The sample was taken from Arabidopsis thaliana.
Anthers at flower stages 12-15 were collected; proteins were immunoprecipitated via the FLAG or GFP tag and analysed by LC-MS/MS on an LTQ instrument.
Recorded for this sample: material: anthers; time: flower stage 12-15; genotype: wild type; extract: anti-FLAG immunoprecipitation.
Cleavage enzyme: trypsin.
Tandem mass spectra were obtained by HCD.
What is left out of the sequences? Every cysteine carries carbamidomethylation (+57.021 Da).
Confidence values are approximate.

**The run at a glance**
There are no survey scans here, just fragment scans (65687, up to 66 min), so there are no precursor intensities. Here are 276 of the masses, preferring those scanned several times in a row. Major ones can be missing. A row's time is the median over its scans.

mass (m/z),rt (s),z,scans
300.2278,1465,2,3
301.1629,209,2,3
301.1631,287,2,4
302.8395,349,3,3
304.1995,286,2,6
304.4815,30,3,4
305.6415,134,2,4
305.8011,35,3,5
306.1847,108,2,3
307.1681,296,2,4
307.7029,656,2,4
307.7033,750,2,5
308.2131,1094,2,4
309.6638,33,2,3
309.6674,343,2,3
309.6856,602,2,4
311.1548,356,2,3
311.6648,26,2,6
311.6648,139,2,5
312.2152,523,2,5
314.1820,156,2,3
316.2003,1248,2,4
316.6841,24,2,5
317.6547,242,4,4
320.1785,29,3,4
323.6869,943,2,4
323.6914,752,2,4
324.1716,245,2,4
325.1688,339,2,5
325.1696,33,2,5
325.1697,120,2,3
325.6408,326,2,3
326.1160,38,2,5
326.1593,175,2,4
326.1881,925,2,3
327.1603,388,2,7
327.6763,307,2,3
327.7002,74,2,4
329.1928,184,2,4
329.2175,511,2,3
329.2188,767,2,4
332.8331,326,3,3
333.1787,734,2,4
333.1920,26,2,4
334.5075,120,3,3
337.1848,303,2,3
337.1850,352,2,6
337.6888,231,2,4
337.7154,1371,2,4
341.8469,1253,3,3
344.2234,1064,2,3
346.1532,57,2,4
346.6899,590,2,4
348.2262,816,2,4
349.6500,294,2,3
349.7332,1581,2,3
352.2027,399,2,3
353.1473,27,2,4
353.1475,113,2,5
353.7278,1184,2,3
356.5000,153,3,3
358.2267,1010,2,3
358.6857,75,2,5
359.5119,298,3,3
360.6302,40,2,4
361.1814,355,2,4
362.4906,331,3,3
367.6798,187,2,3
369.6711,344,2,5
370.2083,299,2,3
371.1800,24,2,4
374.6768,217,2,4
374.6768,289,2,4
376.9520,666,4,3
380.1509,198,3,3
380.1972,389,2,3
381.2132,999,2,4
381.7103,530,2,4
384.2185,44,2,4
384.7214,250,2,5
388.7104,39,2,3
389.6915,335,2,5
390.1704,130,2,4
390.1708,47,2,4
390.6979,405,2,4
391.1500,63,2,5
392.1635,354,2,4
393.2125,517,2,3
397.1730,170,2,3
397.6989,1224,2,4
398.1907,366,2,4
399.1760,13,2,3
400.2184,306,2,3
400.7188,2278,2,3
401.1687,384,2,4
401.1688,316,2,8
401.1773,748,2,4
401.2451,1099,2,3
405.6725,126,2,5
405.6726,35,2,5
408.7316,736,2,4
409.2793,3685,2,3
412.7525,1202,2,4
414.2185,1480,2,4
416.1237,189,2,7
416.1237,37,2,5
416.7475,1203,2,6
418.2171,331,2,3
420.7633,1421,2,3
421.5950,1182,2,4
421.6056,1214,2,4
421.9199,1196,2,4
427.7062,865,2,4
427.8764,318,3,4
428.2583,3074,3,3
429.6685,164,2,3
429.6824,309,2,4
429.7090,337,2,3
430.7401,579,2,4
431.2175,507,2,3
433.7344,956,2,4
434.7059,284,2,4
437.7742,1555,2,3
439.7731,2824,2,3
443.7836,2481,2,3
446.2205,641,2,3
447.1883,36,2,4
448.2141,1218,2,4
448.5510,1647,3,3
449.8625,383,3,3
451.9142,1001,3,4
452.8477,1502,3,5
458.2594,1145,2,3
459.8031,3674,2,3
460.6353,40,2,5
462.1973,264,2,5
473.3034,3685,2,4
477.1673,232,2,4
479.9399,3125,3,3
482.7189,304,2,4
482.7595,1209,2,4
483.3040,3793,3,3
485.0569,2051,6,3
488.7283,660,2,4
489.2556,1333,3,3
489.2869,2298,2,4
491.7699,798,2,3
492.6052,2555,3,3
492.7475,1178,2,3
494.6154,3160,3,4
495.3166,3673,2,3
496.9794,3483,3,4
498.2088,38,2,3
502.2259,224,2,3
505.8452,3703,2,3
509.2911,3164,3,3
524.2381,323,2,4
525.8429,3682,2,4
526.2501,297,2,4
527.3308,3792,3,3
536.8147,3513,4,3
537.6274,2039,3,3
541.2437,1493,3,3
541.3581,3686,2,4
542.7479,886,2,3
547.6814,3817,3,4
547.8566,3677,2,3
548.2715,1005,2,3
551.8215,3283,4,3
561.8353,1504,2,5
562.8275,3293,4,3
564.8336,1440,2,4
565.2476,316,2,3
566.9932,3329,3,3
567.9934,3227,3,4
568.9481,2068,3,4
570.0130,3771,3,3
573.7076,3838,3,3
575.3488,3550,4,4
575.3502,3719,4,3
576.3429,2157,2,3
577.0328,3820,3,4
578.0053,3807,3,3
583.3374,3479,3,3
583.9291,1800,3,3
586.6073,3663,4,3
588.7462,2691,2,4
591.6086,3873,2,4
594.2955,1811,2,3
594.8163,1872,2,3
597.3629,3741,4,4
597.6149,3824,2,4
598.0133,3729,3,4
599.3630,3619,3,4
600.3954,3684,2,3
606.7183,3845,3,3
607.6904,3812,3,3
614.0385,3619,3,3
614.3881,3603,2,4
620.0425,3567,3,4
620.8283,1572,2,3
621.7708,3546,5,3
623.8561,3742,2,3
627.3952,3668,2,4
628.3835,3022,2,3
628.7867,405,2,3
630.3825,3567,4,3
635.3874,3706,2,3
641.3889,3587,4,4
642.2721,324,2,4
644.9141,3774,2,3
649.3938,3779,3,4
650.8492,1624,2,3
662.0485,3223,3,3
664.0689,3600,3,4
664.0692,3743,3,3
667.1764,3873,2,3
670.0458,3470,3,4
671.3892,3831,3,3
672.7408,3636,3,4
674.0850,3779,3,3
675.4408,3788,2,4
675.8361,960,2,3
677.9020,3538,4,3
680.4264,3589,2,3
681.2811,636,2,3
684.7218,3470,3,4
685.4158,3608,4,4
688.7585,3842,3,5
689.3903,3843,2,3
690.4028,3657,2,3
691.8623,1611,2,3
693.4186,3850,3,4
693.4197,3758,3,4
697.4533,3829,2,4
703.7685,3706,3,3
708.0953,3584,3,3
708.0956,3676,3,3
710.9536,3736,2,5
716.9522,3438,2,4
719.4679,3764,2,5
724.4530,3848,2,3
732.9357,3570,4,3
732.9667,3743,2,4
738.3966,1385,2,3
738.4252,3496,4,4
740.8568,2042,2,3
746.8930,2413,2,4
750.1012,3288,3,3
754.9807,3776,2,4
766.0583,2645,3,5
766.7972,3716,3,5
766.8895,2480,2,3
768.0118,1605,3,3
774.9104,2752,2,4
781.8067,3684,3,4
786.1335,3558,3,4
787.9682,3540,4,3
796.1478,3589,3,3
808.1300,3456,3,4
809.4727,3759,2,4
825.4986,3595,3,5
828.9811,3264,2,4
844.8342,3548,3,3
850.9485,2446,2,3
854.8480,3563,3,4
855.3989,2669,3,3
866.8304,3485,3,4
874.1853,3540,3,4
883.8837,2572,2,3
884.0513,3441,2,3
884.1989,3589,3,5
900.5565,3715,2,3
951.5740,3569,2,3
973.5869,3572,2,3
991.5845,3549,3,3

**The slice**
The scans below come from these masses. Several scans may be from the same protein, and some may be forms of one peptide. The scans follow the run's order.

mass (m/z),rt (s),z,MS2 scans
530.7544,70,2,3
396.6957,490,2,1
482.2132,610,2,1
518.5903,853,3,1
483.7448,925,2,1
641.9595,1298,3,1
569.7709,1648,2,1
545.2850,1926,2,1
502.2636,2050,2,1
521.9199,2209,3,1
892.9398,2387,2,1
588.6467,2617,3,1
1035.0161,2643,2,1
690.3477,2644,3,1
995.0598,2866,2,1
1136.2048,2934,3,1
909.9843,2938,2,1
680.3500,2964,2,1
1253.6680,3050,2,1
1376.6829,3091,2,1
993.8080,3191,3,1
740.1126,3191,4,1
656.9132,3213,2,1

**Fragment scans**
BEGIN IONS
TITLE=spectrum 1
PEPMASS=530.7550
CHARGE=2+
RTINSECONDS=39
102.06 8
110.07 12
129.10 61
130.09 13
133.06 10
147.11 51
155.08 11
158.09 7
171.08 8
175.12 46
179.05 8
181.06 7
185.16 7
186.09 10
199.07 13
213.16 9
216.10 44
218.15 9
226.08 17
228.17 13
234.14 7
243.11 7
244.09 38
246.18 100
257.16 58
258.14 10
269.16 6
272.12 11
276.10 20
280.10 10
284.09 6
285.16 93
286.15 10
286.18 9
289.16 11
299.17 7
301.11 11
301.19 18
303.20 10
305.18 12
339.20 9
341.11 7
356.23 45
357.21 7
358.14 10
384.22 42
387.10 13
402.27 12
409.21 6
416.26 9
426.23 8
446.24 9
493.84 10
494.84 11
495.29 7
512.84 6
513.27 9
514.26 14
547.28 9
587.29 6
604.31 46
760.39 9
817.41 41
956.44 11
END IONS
Identified fragments:
129.10 → y1-H2O
257.16 → y2-H2O
147.11 → y1
604.31 → y6
216.10 → a2
817.41 → y9
244.09 → b2
226.08 → b2-H2O
130.09 → y1-NH3
301.11 → b3
258.14 → y2-NH3
358.14 → b4
446.24 → y4
547.28 → y5
760.39 → y8
102.06 → immonium E
341.11 → b4-NH3
409.21 → y9++
284.09 → b3-NH3
Proposed peptides:
1. NEGGVGTGNQK 99%
From: Small ribosomal subunit protein RACK1x (RACK1C, Q9LV28)

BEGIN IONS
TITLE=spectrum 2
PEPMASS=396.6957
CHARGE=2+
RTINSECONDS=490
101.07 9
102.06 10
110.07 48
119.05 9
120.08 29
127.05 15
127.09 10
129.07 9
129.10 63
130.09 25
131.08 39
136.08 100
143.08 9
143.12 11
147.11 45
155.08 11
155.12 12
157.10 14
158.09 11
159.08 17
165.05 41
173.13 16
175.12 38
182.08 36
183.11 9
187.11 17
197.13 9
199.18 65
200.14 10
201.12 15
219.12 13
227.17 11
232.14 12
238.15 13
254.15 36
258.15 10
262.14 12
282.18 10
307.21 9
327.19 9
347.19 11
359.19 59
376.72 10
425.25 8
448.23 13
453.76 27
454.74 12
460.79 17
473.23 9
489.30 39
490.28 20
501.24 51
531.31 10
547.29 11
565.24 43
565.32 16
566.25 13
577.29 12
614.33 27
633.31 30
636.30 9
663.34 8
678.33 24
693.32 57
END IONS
Identified fragments:
136.08 → immonium Y
129.10 → a2
359.19 → y3
693.32 → y6
147.11 → y1
130.09 → y1-NH3
157.10 → b2
262.14 → y2
636.30 → y5
Proposed peptides:
1. VGYNPDK 90%
From: Elongation factor 1-alpha 1 (A1, P0DH99)

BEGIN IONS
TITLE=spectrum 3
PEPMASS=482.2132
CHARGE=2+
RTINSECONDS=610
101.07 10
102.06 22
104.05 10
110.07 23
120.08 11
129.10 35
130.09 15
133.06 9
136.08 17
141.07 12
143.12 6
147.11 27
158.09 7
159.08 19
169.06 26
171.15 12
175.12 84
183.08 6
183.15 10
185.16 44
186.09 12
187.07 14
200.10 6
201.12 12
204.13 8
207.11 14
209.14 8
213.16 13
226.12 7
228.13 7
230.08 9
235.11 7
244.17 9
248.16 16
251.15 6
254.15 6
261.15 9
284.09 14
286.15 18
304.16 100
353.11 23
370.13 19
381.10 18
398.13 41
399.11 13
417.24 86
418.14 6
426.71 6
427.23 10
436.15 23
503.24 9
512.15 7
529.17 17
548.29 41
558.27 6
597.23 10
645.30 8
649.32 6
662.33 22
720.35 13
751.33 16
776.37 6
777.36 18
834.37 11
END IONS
Identified fragments:
304.16 → y2
417.24 → y3
175.12 → y1
398.13 → b4-H2O
548.29 → y4
169.06 → b2-H2O
662.33 → y5
102.06 → a1
159.08 → a2
286.15 → y2-H2O
777.36 → y6
529.17 → b5-H2O
187.07 → b2
284.09 → b3-H2O
399.11 → b4-NH3
834.37 → y7
104.05 → immonium M
230.08 → internal DN
645.30 → y5-NH3
158.09 → y1-NH3
418.14 → internal GDNM
Proposed peptides:
1. EGDNMIER 99%
From: Elongation factor 1-alpha 1 (A1, P0DH99)

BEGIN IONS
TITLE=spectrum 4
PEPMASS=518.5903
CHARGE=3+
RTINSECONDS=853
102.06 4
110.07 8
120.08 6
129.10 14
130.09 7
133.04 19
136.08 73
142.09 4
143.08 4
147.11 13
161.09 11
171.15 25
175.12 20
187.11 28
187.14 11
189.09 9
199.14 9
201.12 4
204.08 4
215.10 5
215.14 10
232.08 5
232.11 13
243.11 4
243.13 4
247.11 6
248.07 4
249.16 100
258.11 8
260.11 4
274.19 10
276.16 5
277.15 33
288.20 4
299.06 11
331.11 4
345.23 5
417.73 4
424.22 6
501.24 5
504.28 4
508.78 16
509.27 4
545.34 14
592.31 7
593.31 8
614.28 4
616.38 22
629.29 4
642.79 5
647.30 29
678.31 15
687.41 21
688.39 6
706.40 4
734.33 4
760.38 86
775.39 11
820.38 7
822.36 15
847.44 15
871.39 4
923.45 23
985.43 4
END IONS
Identified fragments:
171.15 → a2
175.12 → y1
678.31 → y12++
274.19 → y2
199.14 → b2
110.07 → immonium H
642.79 → y11++
734.33 → y6
102.06 → immonium E
871.39 → y7
985.43 → y8
614.28 → y10++
Proposed peptides:
1. VVAGELNHDDTEVR 90%
From: Nucleotide exchange factor Fes1 domain-containing protein (AN1_LOCUS15560, A0A654FF51)

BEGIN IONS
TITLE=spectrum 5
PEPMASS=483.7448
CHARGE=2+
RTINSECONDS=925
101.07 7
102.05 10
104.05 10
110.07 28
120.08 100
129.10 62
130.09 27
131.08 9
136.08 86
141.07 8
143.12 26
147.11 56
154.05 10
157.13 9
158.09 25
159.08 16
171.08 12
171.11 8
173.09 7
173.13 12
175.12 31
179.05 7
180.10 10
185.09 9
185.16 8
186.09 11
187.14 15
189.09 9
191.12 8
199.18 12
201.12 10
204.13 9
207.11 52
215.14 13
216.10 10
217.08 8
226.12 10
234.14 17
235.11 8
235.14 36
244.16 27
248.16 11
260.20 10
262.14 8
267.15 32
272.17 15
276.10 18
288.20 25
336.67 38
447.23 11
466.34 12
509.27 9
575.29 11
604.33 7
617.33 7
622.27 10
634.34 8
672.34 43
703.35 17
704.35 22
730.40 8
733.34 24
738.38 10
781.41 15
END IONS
Identified fragments:
120.08 → immonium F
129.10 → y1-H2O
147.11 → y1
130.09 → y1-NH3
733.34 → b8
234.14 → y2
159.08 → b2
216.10 → b3
102.05 → immonium E
131.08 → a2
141.07 → b2-H2O
604.33 → y6
Proposed peptides:
1. TGGFEAGISK 90%
From: Elongation factor 1-alpha 1 (A1, P0DH99)

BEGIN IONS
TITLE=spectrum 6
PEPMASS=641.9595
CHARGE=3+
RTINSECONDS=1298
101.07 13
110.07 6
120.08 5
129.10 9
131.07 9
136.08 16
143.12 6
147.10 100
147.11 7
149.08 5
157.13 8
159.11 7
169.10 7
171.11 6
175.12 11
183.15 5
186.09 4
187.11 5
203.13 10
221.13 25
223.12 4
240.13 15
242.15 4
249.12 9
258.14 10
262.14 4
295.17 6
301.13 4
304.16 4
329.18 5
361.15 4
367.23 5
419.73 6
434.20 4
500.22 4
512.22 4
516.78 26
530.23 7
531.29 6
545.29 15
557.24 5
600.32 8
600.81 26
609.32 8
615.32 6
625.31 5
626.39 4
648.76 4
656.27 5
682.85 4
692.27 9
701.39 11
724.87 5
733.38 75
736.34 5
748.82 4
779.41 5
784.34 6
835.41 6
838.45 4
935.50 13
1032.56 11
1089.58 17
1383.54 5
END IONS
Identified fragments:
136.08 → immonium Y
240.13 → b3-H2O
258.14 → b3
129.10 → y1-H2O
692.27 → y12++
169.10 → b2-H2O
159.11 → a2
147.11 → y1
110.07 → immonium H
784.34 → y14++
187.11 → b2
1383.54 → y12
656.27 → y5
262.14 → y2
748.82 → y13++
648.76 → y11++
Proposed peptides:
1. VSAVAISSDDSHVCYADK 90%
From: tRNA (guanine-N(7)-)-methyltransferase non-catalytic subunit (AT9943_LOCUS192, A0A7G2DN46)

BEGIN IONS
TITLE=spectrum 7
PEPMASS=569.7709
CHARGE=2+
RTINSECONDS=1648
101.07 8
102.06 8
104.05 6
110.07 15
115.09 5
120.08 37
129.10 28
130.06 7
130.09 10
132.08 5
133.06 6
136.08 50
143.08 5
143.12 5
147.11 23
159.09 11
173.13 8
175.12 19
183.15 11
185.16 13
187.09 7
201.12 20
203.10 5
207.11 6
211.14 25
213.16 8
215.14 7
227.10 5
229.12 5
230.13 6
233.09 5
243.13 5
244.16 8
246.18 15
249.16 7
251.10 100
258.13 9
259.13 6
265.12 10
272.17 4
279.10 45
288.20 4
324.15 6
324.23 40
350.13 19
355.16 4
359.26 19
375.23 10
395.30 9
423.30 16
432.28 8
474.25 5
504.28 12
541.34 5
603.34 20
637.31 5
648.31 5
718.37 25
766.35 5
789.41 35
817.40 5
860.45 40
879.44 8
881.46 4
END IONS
Identified fragments:
251.10 → a2
136.08 → immonium Y
279.10 → b2
860.45 → y8
789.41 → y7
718.37 → y6
603.34 → y5
201.12 → internal SI
175.12 → y1
350.13 → b3
504.28 → y4
375.23 → y3
102.06 → immonium E
173.13 → internal SI-CO
229.12 → internal VE
115.09 → internal AA-CO
143.08 → internal AA
288.20 → y2
Proposed peptides:
1. DYAADVESIR 99%
From: Nucleotide exchange factor Fes1 domain-containing protein (AN1_LOCUS15560, A0A654FF51)

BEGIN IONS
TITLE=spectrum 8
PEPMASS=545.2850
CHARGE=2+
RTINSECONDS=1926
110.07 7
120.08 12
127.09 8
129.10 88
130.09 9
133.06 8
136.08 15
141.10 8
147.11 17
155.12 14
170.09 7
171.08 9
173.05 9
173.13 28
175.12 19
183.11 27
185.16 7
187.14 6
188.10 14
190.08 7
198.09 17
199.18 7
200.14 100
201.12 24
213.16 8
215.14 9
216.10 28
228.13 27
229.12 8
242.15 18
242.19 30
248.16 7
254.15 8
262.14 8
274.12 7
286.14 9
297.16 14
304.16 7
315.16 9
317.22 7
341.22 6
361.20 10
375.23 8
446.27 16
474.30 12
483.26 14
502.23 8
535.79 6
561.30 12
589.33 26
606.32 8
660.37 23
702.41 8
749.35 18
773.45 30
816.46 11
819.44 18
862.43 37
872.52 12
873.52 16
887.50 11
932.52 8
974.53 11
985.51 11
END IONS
Identified fragments:
200.14 → a2
129.10 → y1-H2O
862.43 → y7
228.13 → b2
749.35 → y6
147.11 → y1
130.09 → y1-NH3
502.23 → internal LCEV
341.22 → b3
Proposed peptides:
1. NILCEVVDK 99%
From: UspA domain-containing protein (C24_LOCUS11137, A0A5S9X7V0)

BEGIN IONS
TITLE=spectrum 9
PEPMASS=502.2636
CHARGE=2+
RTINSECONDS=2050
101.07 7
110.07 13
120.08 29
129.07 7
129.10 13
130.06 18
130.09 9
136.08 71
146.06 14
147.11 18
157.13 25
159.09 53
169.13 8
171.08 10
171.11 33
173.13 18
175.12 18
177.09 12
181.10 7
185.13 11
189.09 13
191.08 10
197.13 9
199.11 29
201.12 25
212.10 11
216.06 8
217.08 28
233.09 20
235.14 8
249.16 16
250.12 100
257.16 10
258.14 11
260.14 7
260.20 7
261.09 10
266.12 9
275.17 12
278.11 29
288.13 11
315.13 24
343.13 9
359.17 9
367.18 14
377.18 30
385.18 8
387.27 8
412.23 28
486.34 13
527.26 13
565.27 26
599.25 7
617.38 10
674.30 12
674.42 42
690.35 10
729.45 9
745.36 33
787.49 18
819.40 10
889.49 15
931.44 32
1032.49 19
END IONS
Identified fragments:
159.09 → immonium W
157.13 → a2
175.12 → y1
185.13 → b2
690.35 → y5
819.40 → y6
Proposed peptides:
1. ALEWTLDR 40%
From: UspA domain-containing protein (C24_LOCUS11137, A0A5S9X7V0), if the peptide is right

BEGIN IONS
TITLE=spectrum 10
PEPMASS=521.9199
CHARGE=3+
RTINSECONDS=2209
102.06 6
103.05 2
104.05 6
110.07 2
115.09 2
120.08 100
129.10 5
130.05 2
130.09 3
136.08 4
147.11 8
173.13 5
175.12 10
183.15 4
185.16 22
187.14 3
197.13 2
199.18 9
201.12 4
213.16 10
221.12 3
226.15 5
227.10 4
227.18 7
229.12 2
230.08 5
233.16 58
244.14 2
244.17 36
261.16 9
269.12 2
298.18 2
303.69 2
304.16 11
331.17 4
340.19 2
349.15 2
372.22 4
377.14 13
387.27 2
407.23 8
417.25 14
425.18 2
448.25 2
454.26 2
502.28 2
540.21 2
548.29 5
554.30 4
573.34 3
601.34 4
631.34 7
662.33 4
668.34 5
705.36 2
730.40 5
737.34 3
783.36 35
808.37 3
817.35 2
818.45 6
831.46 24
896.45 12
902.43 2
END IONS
Against scan 3, this peptide measures about 600.33 Da heavier. The peaks in common include scan 3's y1, y2, y3, y4 and y5.
Identified fragments:
120.08 → immonium F
417.25 → y3
304.16 → y2
175.12 → y1
102.06 → immonium E
104.05 → immonium M
548.29 → y4
662.33 → y5
601.34 → b6
573.34 → a6
197.13 → b2
298.18 → internal PIS
454.26 → b5
817.35 → y7-NH3
902.43 → b9
Proposed peptides:
1. VPISGFEGDNMIER 95%
From: Elongation factor 1-alpha 1 (A1, P0DH99)

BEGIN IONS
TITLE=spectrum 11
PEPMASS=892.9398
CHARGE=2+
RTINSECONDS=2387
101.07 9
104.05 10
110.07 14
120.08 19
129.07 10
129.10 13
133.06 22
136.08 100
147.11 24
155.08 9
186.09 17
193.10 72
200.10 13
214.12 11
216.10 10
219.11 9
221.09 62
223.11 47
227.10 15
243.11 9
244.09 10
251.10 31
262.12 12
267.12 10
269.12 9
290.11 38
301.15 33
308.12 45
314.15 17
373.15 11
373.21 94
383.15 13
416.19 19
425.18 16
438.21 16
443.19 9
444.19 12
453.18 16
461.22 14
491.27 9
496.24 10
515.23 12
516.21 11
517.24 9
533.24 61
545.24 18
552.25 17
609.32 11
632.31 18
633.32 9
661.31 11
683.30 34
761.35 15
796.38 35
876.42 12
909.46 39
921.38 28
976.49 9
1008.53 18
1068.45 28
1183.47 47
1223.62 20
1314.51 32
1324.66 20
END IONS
Identified fragments:
909.46 → y8
796.38 → y7
683.30 → y6
301.15 → y3
1223.62 → y11
1324.66 → y12
120.08 → immonium F
1008.53 → y9
545.24 → b6-NH3
552.25 → y5
186.09 → y2-H2O
314.15 → b4
438.21 → y4
461.22 → b5
110.07 → immonium H
383.15 → internal MNH
200.10 → b3
444.19 → b5-NH3
876.42 → b9
104.05 → immonium M
129.07 → b2
101.07 → a2
Proposed peptides:
1. GAANFTSQVIIMNHPGQ 99%
From: Elongation factor 1-alpha 1 (A1, P0DH99)

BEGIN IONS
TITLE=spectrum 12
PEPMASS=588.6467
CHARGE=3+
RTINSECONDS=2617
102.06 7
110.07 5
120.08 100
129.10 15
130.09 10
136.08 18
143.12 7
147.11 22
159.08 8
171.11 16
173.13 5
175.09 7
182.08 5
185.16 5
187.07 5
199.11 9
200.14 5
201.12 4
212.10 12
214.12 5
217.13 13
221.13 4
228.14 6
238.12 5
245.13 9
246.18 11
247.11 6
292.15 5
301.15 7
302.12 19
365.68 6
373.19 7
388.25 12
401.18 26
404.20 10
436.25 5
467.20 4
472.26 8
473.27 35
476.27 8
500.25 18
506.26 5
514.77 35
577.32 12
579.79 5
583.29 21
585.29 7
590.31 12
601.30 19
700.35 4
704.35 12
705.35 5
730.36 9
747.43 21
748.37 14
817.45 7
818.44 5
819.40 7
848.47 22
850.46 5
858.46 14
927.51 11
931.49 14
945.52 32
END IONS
Identified fragments:
120.08 → immonium F
473.27 → y9++
945.52 → y9
401.18 → b4
147.11 → y1
848.47 → y8
583.29 → b6-H2O
747.43 → y7
601.30 → b6
302.12 → b3
500.25 → b5
171.11 → internal GL
129.10 → y1-H2O
748.37 → b7
577.32 → y5
246.18 → y2
927.51 → y9-H2O
130.09 → y1-NH3
730.36 → b7-H2O
199.11 → internal PT
476.27 → y4
159.08 → internal TG
472.26 → a5
143.12 → internal GL-CO
819.40 → b8
373.19 → a4
102.06 → immonium E
247.11 → internal M(+15.99)V
173.13 → internal VT-CO
436.25 → b5-CH4SO
238.12 → b3-CH4SO
201.12 → internal VT
Proposed peptides:
1. PGM(+15.99)VVTFAPTGLTTEVK 95%
From: Elongation factor 1-alpha 1 (A1, P0DH99)

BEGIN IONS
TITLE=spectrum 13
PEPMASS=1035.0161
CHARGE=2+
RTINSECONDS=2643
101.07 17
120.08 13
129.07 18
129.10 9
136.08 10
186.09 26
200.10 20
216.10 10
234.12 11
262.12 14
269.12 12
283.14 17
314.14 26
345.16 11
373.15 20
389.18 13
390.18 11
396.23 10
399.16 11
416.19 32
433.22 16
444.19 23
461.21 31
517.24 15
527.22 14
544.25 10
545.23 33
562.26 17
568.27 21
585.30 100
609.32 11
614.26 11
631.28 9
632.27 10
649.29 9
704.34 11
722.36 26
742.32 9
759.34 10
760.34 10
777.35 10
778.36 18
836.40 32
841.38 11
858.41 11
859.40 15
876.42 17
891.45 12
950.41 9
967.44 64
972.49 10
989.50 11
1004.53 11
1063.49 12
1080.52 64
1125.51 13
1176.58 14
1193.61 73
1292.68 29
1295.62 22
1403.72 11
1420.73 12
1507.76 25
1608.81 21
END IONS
Against scan 11, the neutral mass is about 284.15 Da heavier. The peaks in common include that scan's b2, b3, b4, b5 and b9. Moved by the same mass: that scan's y3 to 585.30 (y6 here), y4 to 722.36 (y7 here), y5 to 836.40 (y8 here), y6 to 967.44 (y9 here), y7 to 1080.52 (y10 here).
Identified fragments:
585.30 → y6
1193.61 → y11
1080.52 → y10
967.44 → y9
545.23 → b6-NH3
836.40 → y8
461.21 → b5
1292.68 → y12
186.09 → internal AN
314.14 → b4
722.36 → y7
1507.76 → y14
444.19 → b5-NH3
1608.81 → y15
568.27 → y6-NH3
200.10 → b3
129.07 → b2
283.14 → internal PGQ
876.42 → b9
101.07 → a2
562.26 → b6
433.22 → a5
859.40 → b9-NH3
262.12 → internal NF
1176.58 → y11-NH3
120.08 → immonium F
1063.49 → y10-NH3
1420.73 → y13
989.50 → b10
858.41 → b9-H2O
1403.72 → y13-NH3
234.12 → internal NF-CO
632.27 → b7-NH3
396.23 → internal PGQI
759.34 → b8-H2O
216.10 → internal SQ
777.35 → b8
544.25 → b6-H2O
649.29 → b7
950.41 → y9-NH3
631.28 → b7-H2O
Proposed peptides:
1. GAANFTSQVIIMNHPGQIGN 99%
From: Elongation factor 1-alpha 1 (A1, P0DH99)

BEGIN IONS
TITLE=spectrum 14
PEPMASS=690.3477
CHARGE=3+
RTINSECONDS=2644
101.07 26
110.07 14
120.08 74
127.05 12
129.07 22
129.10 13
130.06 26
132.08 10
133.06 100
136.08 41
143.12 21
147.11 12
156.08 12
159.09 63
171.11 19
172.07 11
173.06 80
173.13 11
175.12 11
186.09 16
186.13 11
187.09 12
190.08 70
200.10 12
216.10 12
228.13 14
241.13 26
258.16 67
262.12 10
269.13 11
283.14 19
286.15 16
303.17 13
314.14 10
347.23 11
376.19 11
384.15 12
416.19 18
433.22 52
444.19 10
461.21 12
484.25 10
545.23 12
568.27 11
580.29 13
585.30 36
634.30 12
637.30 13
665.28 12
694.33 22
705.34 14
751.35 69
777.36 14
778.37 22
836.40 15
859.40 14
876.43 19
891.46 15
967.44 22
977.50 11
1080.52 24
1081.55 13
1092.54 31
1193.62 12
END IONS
The same neutral mass as scan 13, in a different charge state and at about the same time. Shared peaks include scan 13's b5, b8, b9, y6, y8, y9, y10 and y11.
Identified fragments:
133.06 → y1
173.06 → y2-NH3
120.08 → immonium F
190.08 → y2
585.30 → y6
101.07 → a2
1080.52 → y10
129.07 → b2
967.44 → y9
143.12 → internal IG-CO
876.43 → b9
171.11 → internal IG
283.14 → internal PGQ
186.09 → internal AN
836.40 → y8
777.36 → b8
228.13 → internal QV
705.34 → y7-NH3
859.40 → b9-NH3
110.07 → immonium H
303.17 → y3
216.10 → internal SQ
200.10 → b3
1193.62 → y11
545.23 → b6-NH3
461.21 → b5
172.07 → y2-H2O
568.27 → y6-NH3
262.12 → internal NF
444.19 → b5-NH3
314.14 → b4
Proposed peptides:
1. GAANFTSQVIIMNHPGQIGN 99%
From: Elongation factor 1-alpha 1 (A1, P0DH99)

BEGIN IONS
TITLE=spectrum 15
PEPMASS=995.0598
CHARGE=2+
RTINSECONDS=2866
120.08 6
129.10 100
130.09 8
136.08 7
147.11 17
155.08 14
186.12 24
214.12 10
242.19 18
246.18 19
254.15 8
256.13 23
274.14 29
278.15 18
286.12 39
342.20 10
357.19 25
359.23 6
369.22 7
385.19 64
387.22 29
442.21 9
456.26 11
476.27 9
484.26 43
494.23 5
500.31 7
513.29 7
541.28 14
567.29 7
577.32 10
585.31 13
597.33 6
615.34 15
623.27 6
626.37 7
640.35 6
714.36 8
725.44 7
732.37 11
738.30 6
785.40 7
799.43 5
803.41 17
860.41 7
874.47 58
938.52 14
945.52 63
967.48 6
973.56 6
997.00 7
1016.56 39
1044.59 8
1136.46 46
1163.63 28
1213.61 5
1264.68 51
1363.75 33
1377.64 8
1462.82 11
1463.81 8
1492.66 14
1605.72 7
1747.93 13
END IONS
Against scan 12, this peptide measures about 225.19 Da heavier. The peaks in common include that scan's y1, y2, y4, y5 and y9. Shifted by that mass: scan 12's b4 to 626.37 (b6 here), b5 to 725.44 (b7 here), b7 to 973.56 (b9 here), b8 to 1044.59 (b10 here).
Identified fragments:
129.10 → y1-H2O
385.19 → internal PGMV
945.52 → y9
874.47 → y17++
1264.68 → y12
484.26 → internal PGMVV
286.12 → internal PGM
1016.56 → y10
1363.75 → y13
1163.63 → y11
256.13 → internal PTG
246.18 → y2
242.19 → b2
147.11 → y1
938.52 → y18++
585.31 → internal PGMVVT
1747.93 → y17
1462.82 → y14
577.32 → y5
476.27 → y4
130.09 → y1-NH3
1044.59 → b10
725.44 → b7
626.37 → b6
973.56 → b9
120.08 → immonium F
Proposed peptides:
1. IKPGMVVTFAPTGLTTEVK 99%
From: Elongation factor 1-alpha 1 (A1, P0DH99)

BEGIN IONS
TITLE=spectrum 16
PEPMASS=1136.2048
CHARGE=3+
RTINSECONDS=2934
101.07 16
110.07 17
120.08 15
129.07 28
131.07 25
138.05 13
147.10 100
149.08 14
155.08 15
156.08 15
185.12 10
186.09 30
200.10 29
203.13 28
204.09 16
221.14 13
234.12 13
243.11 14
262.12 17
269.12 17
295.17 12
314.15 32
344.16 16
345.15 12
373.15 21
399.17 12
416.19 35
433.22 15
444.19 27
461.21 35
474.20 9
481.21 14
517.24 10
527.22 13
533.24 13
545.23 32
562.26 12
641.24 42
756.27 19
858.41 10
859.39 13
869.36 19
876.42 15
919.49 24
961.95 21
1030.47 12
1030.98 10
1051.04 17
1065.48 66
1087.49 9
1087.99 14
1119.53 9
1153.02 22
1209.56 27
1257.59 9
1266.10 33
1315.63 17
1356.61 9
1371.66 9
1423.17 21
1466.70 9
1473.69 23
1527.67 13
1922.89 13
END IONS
Against scan 14, the neutral mass is about 1337.57 Da heavier. Shared peaks include that scan's b2, b3, b4, b5 and b9. Shifted by that mass: scan 14's y2 to 1527.67 (y14 here), y6 to 1922.89 (y18 here).
Identified fragments:
1065.48 → y9
641.24 → y5
461.21 → b5
1266.10 → y23++
314.15 → b4
545.23 → b6-NH3
186.09 → internal AN
200.10 → b3
129.07 → b2
1209.56 → y22++
444.19 → b5-NH3
1473.69 → y27++
1153.02 → y21++
961.95 → y18++
1423.17 → y26++
869.36 → y7
756.27 → y6
1315.63 → y24++
110.07 → immonium H
262.12 → internal NF
101.07 → a2
344.16 → y3
155.08 → internal PG
120.08 → immonium F
156.08 → y1
433.22 → a5
876.42 → b9
481.21 → y4
1087.99 → y20++ isotope
243.11 → y2
533.24 → y9++
859.39 → b9-NH3
1922.89 → y18
234.12 → internal NF-CO
1527.67 → y14
562.26 → b6
1030.47 → y19++
858.41 → b9-H2O
1087.49 → y20++
1356.61 → y12
1466.70 → b14-H2O
1257.59 → y23-NH3++
Proposed peptides:
1. GAANFTSQVIIMNHPGQIGNGYAPVLDCHTSH 99%
From: Elongation factor 1-alpha 1 (A1, P0DH99)

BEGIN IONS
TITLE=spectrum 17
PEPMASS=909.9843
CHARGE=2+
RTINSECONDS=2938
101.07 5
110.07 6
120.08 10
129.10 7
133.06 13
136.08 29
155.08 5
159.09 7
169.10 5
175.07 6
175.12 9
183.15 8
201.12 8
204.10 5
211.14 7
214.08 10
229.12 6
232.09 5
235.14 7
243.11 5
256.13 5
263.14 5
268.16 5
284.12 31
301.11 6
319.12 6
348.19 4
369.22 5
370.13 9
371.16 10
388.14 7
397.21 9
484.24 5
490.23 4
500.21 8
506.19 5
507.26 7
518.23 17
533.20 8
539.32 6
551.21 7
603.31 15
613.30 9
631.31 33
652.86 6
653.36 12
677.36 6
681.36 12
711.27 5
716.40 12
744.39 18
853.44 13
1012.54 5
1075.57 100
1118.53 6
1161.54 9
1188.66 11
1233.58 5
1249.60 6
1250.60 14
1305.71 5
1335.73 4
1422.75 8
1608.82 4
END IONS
Identified fragments:
1075.57 → y11
631.31 → b6
284.12 → internal PGE
744.39 → b7
518.23 → internal PGESF
603.31 → a6
853.44 → y17++
716.40 → a7
1188.66 → y12
120.08 → immonium F
371.16 → internal PGES
613.30 → b6-H2O
175.12 → y1
397.21 → b4
201.12 → internal SI
183.15 → a2
1422.75 → y14
211.14 → b2
507.26 → y5
175.07 → internal SS
677.36 → y7
484.24 → b5
268.16 → b3
155.08 → internal PG
369.22 → a4
1335.73 → y13
1608.82 → y16
348.19 → internal SFI
Proposed peptides:
1. IPGESFIPTSIAVSASSR 99%
From: tRNA (guanine-N(7)-)-methyltransferase non-catalytic subunit (AT9943_LOCUS192, A0A7G2DN46)

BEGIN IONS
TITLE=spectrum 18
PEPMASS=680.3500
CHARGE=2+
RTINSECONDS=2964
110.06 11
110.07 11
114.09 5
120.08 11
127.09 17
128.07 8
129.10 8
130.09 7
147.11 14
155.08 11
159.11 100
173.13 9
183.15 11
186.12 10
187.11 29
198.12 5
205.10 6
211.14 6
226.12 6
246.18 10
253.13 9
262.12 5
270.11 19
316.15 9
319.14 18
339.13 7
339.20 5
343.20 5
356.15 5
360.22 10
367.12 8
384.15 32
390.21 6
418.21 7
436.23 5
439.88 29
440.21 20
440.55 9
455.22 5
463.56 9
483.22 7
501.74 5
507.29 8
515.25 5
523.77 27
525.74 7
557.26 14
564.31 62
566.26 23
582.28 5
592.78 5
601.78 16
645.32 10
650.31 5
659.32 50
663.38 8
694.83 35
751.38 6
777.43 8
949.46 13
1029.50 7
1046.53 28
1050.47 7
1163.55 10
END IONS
Identified fragments:
564.31 → y5
384.15 → internal PGDN
1046.53 → y10
523.77 → y10++
270.11 → internal PGD
319.14 → internal GFN
147.11 → y1
120.08 → immonium F
246.18 → y2
360.22 → y3
129.10 → y1-H2O
507.29 → y4
663.38 → y6
777.43 → y7
483.22 → internal PGDNV
418.21 → internal NVGF
1029.50 → y10-NH3
130.09 → y1-NH3
515.25 → y10-NH3++
339.20 → internal ALPG
343.20 → y3-NH3
Proposed peptides:
1. EALPGDNVGFNVK 99%
From: Elongation factor 1-alpha 1 (A1, P0DH99)

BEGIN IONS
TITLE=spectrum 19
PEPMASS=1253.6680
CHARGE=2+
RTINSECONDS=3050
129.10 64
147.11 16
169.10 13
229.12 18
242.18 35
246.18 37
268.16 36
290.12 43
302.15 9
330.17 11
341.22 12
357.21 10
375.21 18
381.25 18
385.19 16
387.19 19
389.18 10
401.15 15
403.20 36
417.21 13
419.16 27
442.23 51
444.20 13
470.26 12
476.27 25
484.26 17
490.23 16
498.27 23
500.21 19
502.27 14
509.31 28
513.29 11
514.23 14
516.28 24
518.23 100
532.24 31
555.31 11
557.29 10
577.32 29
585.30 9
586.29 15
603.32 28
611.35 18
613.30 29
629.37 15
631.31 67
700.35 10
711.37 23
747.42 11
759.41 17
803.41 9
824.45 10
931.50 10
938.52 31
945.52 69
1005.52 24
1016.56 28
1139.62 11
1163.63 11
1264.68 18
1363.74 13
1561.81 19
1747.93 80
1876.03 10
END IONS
Against scan 15, this peptide measures about 517.22 Da heavier. Recurring here: scan 15's y5, y9, y10, y11, y12, y13, y17 and y18++. Moved by the same mass: that scan's b2 to 759.41 (b7 here), b10 to 1561.81 (b15 here).
Identified fragments:
518.23 → b5
1747.93 → y17
945.52 → y9
631.31 → b6
129.10 → y1-H2O
290.12 → internal TGM
246.18 → y2
403.20 → internal TGMI
242.18 → internal IK
938.52 → y18++
577.32 → y5
613.30 → b6-H2O
603.32 → a6
1016.56 → y10
419.16 → internal ETGM
476.27 → y4
387.19 → b4
1561.81 → b15
229.12 → b2
1264.68 → y12
759.41 → b7
484.26 → internal PGMVV
490.23 → a5
147.11 → y1
385.19 → internal PGMV
417.21 → internal TFAP
1363.74 → y13
169.10 → internal AP
330.17 → b3
1139.62 → y22++
1163.63 → y11
747.42 → y7
1876.03 → y18
357.21 → y3-H2O
302.15 → internal GMI
585.30 → internal PGMVVT
Proposed peptides:
1. VETGMIKPGMVVTFAPTGLTTEVK 99%
From: Elongation factor 1-alpha 1 (A1, P0DH99)

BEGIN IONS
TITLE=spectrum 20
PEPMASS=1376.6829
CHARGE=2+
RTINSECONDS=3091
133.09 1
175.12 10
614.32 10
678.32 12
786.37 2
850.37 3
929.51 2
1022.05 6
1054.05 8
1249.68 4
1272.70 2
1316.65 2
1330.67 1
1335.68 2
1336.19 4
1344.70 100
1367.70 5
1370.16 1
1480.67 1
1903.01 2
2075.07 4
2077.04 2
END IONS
Identified fragments:
678.32 → y5
175.12 → y1
614.32 → y5-CH4SO
1054.05 → y18++
1022.05 → y18-CH4SO++
850.37 → y7
1272.70 → b11
786.37 → y7-CH4SO
929.51 → b8
1903.01 → b17
1480.67 → y13
Proposed peptides:
1. VGYNPDK(+42.05)IPFVPISGFEGDNM(+15.99)IER 40%
From: Elongation factor 1-alpha 1 (A1, P0DH99), if the peptide is right

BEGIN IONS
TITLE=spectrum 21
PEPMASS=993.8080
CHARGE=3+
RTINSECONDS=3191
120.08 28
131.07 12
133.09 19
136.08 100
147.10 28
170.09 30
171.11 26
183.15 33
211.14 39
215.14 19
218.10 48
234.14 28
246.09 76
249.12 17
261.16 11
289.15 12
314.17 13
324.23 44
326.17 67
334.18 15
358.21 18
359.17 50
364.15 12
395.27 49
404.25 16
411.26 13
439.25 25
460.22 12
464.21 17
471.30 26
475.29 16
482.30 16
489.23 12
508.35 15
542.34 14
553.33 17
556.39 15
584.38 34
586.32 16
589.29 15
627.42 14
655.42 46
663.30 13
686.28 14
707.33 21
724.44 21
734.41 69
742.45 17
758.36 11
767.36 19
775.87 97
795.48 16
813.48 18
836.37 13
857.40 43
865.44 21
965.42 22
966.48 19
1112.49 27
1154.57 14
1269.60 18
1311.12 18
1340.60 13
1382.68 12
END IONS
Identified fragments:
246.09 → b2
359.17 → b3
218.10 → a2
120.08 → immonium F
234.14 → y2
865.44 → y9
966.48 → y10
1311.12 → y26++
1269.60 → y13
475.29 → y5
404.25 → y4
586.32 → y6-H2O
1154.57 → y12
1382.68 → y14
460.22 → b4
Proposed peptides:
1. NMITGTSQADCAVLIIDSTTGGFEAGISK with a sodium ion in place of a proton (+21.982 Da) (unlocalised) 40%
From: Elongation factor 1-alpha 1 (A1, P0DH99), if the peptide is right

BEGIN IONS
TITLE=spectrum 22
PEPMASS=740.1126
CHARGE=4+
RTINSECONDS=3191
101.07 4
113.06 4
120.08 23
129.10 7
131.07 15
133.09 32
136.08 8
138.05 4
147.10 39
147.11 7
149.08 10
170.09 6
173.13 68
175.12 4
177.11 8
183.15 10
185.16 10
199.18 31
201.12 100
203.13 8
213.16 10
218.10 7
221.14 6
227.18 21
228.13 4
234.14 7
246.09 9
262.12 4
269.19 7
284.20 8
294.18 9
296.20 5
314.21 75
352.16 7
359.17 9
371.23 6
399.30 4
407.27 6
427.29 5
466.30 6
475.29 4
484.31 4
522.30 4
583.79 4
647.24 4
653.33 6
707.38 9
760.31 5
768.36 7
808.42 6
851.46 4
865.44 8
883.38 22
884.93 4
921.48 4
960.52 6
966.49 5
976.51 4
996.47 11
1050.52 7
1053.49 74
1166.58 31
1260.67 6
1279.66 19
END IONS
Identified fragments:
120.08 → immonium F
246.09 → b2
359.17 → b3
865.44 → y9
1050.52 → y11-NH3
218.10 → a2
234.14 → y2
129.10 → y1-H2O
147.11 → y1
808.42 → y8
966.49 → y10
475.29 → y5
101.07 → immonium Q
Proposed peptides:
1. NMITGTSQADCAVLIIDSTTGGFEAGISK 90%
From: Elongation factor 1-alpha 1 (A1, P0DH99)
Looks chimeric with: TVLLGIDDMDIFK (2+), giving b2 201.12, y2 294.18, b3 314.21, y3 407.27, b4 427.29, b5 484.31, y4 522.30, y5 653.33, y6 768.36, y7 883.38, y8 996.47, y9 1053.49, y10 1166.58, y11 1279.66

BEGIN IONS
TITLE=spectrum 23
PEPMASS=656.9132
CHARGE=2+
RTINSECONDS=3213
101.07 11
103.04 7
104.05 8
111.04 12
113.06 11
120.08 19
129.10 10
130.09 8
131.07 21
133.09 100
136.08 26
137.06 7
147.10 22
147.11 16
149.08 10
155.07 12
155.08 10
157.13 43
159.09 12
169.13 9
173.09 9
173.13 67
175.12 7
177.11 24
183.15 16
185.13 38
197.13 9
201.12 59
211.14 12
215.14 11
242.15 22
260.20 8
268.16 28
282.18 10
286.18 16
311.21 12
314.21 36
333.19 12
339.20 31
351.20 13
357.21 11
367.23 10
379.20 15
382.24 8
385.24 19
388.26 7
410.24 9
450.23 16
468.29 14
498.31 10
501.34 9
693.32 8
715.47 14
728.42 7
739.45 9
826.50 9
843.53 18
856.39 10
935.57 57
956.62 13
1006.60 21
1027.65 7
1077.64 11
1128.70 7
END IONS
Identified fragments:
157.13 → a2
185.13 → b2
339.20 → b4-H2O
268.16 → b3-H2O
843.53 → y7
147.11 → y1
286.18 → b3
715.47 → y6
956.62 → y8
357.21 → b4
101.07 → immonium Q
129.10 → y1-H2O
826.50 → y7-NH3
501.34 → y4
130.09 → y1-NH3
260.20 → y2
388.26 → y3
1027.65 → y9
1128.70 → y10
Proposed peptides:
1. ALTAIQTLLQLK 99%
From: Nucleotide exchange factor Fes1 domain-containing protein (AN1_LOCUS15560, A0A654FF51)
Looks chimeric with: SLLALQGPLAAPVLQHLTK (3+), giving b2 201.12, b3 314.21, b4 385.24, y4 498.31, y6 739.45, y8 935.57, y9 1006.60, y10 1077.64

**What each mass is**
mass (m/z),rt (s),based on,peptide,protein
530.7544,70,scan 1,NEGGVGTGNQK,RACK1C
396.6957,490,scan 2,VGYNPDK,A1
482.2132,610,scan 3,EGDNMIER,A1
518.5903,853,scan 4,VVAGELNHDDTEVR,Nucleotide exchange factor Fes1 domain-containing protein (A0A654FF51)
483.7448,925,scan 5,TGGFEAGISK,A1
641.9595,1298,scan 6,VSAVAISSDDSHVCYADK,tRNA (guanine-N(7)-)-methyltransferase non-catalytic subunit (A0A7G2DN46)
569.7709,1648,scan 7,DYAADVESIR,Nucleotide exchange factor Fes1 domain-containing protein (A0A654FF51)
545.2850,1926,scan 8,NILCEVVDK,UspA domain-containing protein (A0A5S9X7V0)
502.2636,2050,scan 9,ALEWTLDR (only a guess),"UspA domain-containing protein (A0A5S9X7V0), if the peptide is right"
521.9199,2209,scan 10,VPISGFEGDNMIER,A1
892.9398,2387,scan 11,GAANFTSQVIIMNHPGQ,A1
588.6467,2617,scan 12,PGM(+15.99)VVTFAPTGLTTEVK,A1
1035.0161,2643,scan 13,GAANFTSQVIIMNHPGQIGN,A1
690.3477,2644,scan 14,GAANFTSQVIIMNHPGQIGN,A1
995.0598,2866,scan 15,IKPGMVVTFAPTGLTTEVK,A1
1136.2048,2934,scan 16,GAANFTSQVIIMNHPGQIGNGYAPVLDCHTSH,A1
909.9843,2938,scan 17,IPGESFIPTSIAVSASSR,tRNA (guanine-N(7)-)-methyltransferase non-catalytic subunit (A0A7G2DN46)
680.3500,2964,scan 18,EALPGDNVGFNVK,A1
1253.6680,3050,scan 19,VETGMIKPGMVVTFAPTGLTTEVK,A1
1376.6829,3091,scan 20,VGYNPDK(+42.05)IPFVPISGFEGDNM(+15.99)IER (only a guess),"A1, if the peptide is right"
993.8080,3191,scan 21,NMITGTSQADCAVLIIDSTTGGFEAGISK with a sodium ion in place of a proton (+21.982 Da); the site is not settled (only a guess),"A1, if the peptide is right"
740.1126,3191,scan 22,NMITGTSQADCAVLIIDSTTGGFEAGISK,A1
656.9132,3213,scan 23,ALTAIQTLLQLK,Nucleotide exchange factor Fes1 domain-containing protein (A0A654FF51)

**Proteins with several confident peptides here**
- Scans 2, 3, 5, 10, 11, 12, 13, 14, 15, 16, 18, 19 and 22: 12 peptides of Elongation factor 1-alpha 1 (A1, P0DH99). These scans cover residues 101-129, 181-187, 191-204, 255-278, 289-301 and 324-355 of its 449 residues. Scans 20 and 21 may belong here too.
- Scans 4, 7 and 23: 3 peptides of Nucleotide exchange factor Fes1 domain-containing protein (AN1_LOCUS15560, A0A654FF51). These scans cover residues 164-177, 313-324 and 359-368 of its 382 residues.
- Scans 6 and 17: 2 peptides of tRNA (guanine-N(7)-)-methyltransferase non-catalytic subunit (AT9943_LOCUS192, A0A7G2DN46). These scans cover residues 246-263 and 448-465 of its 712 residues.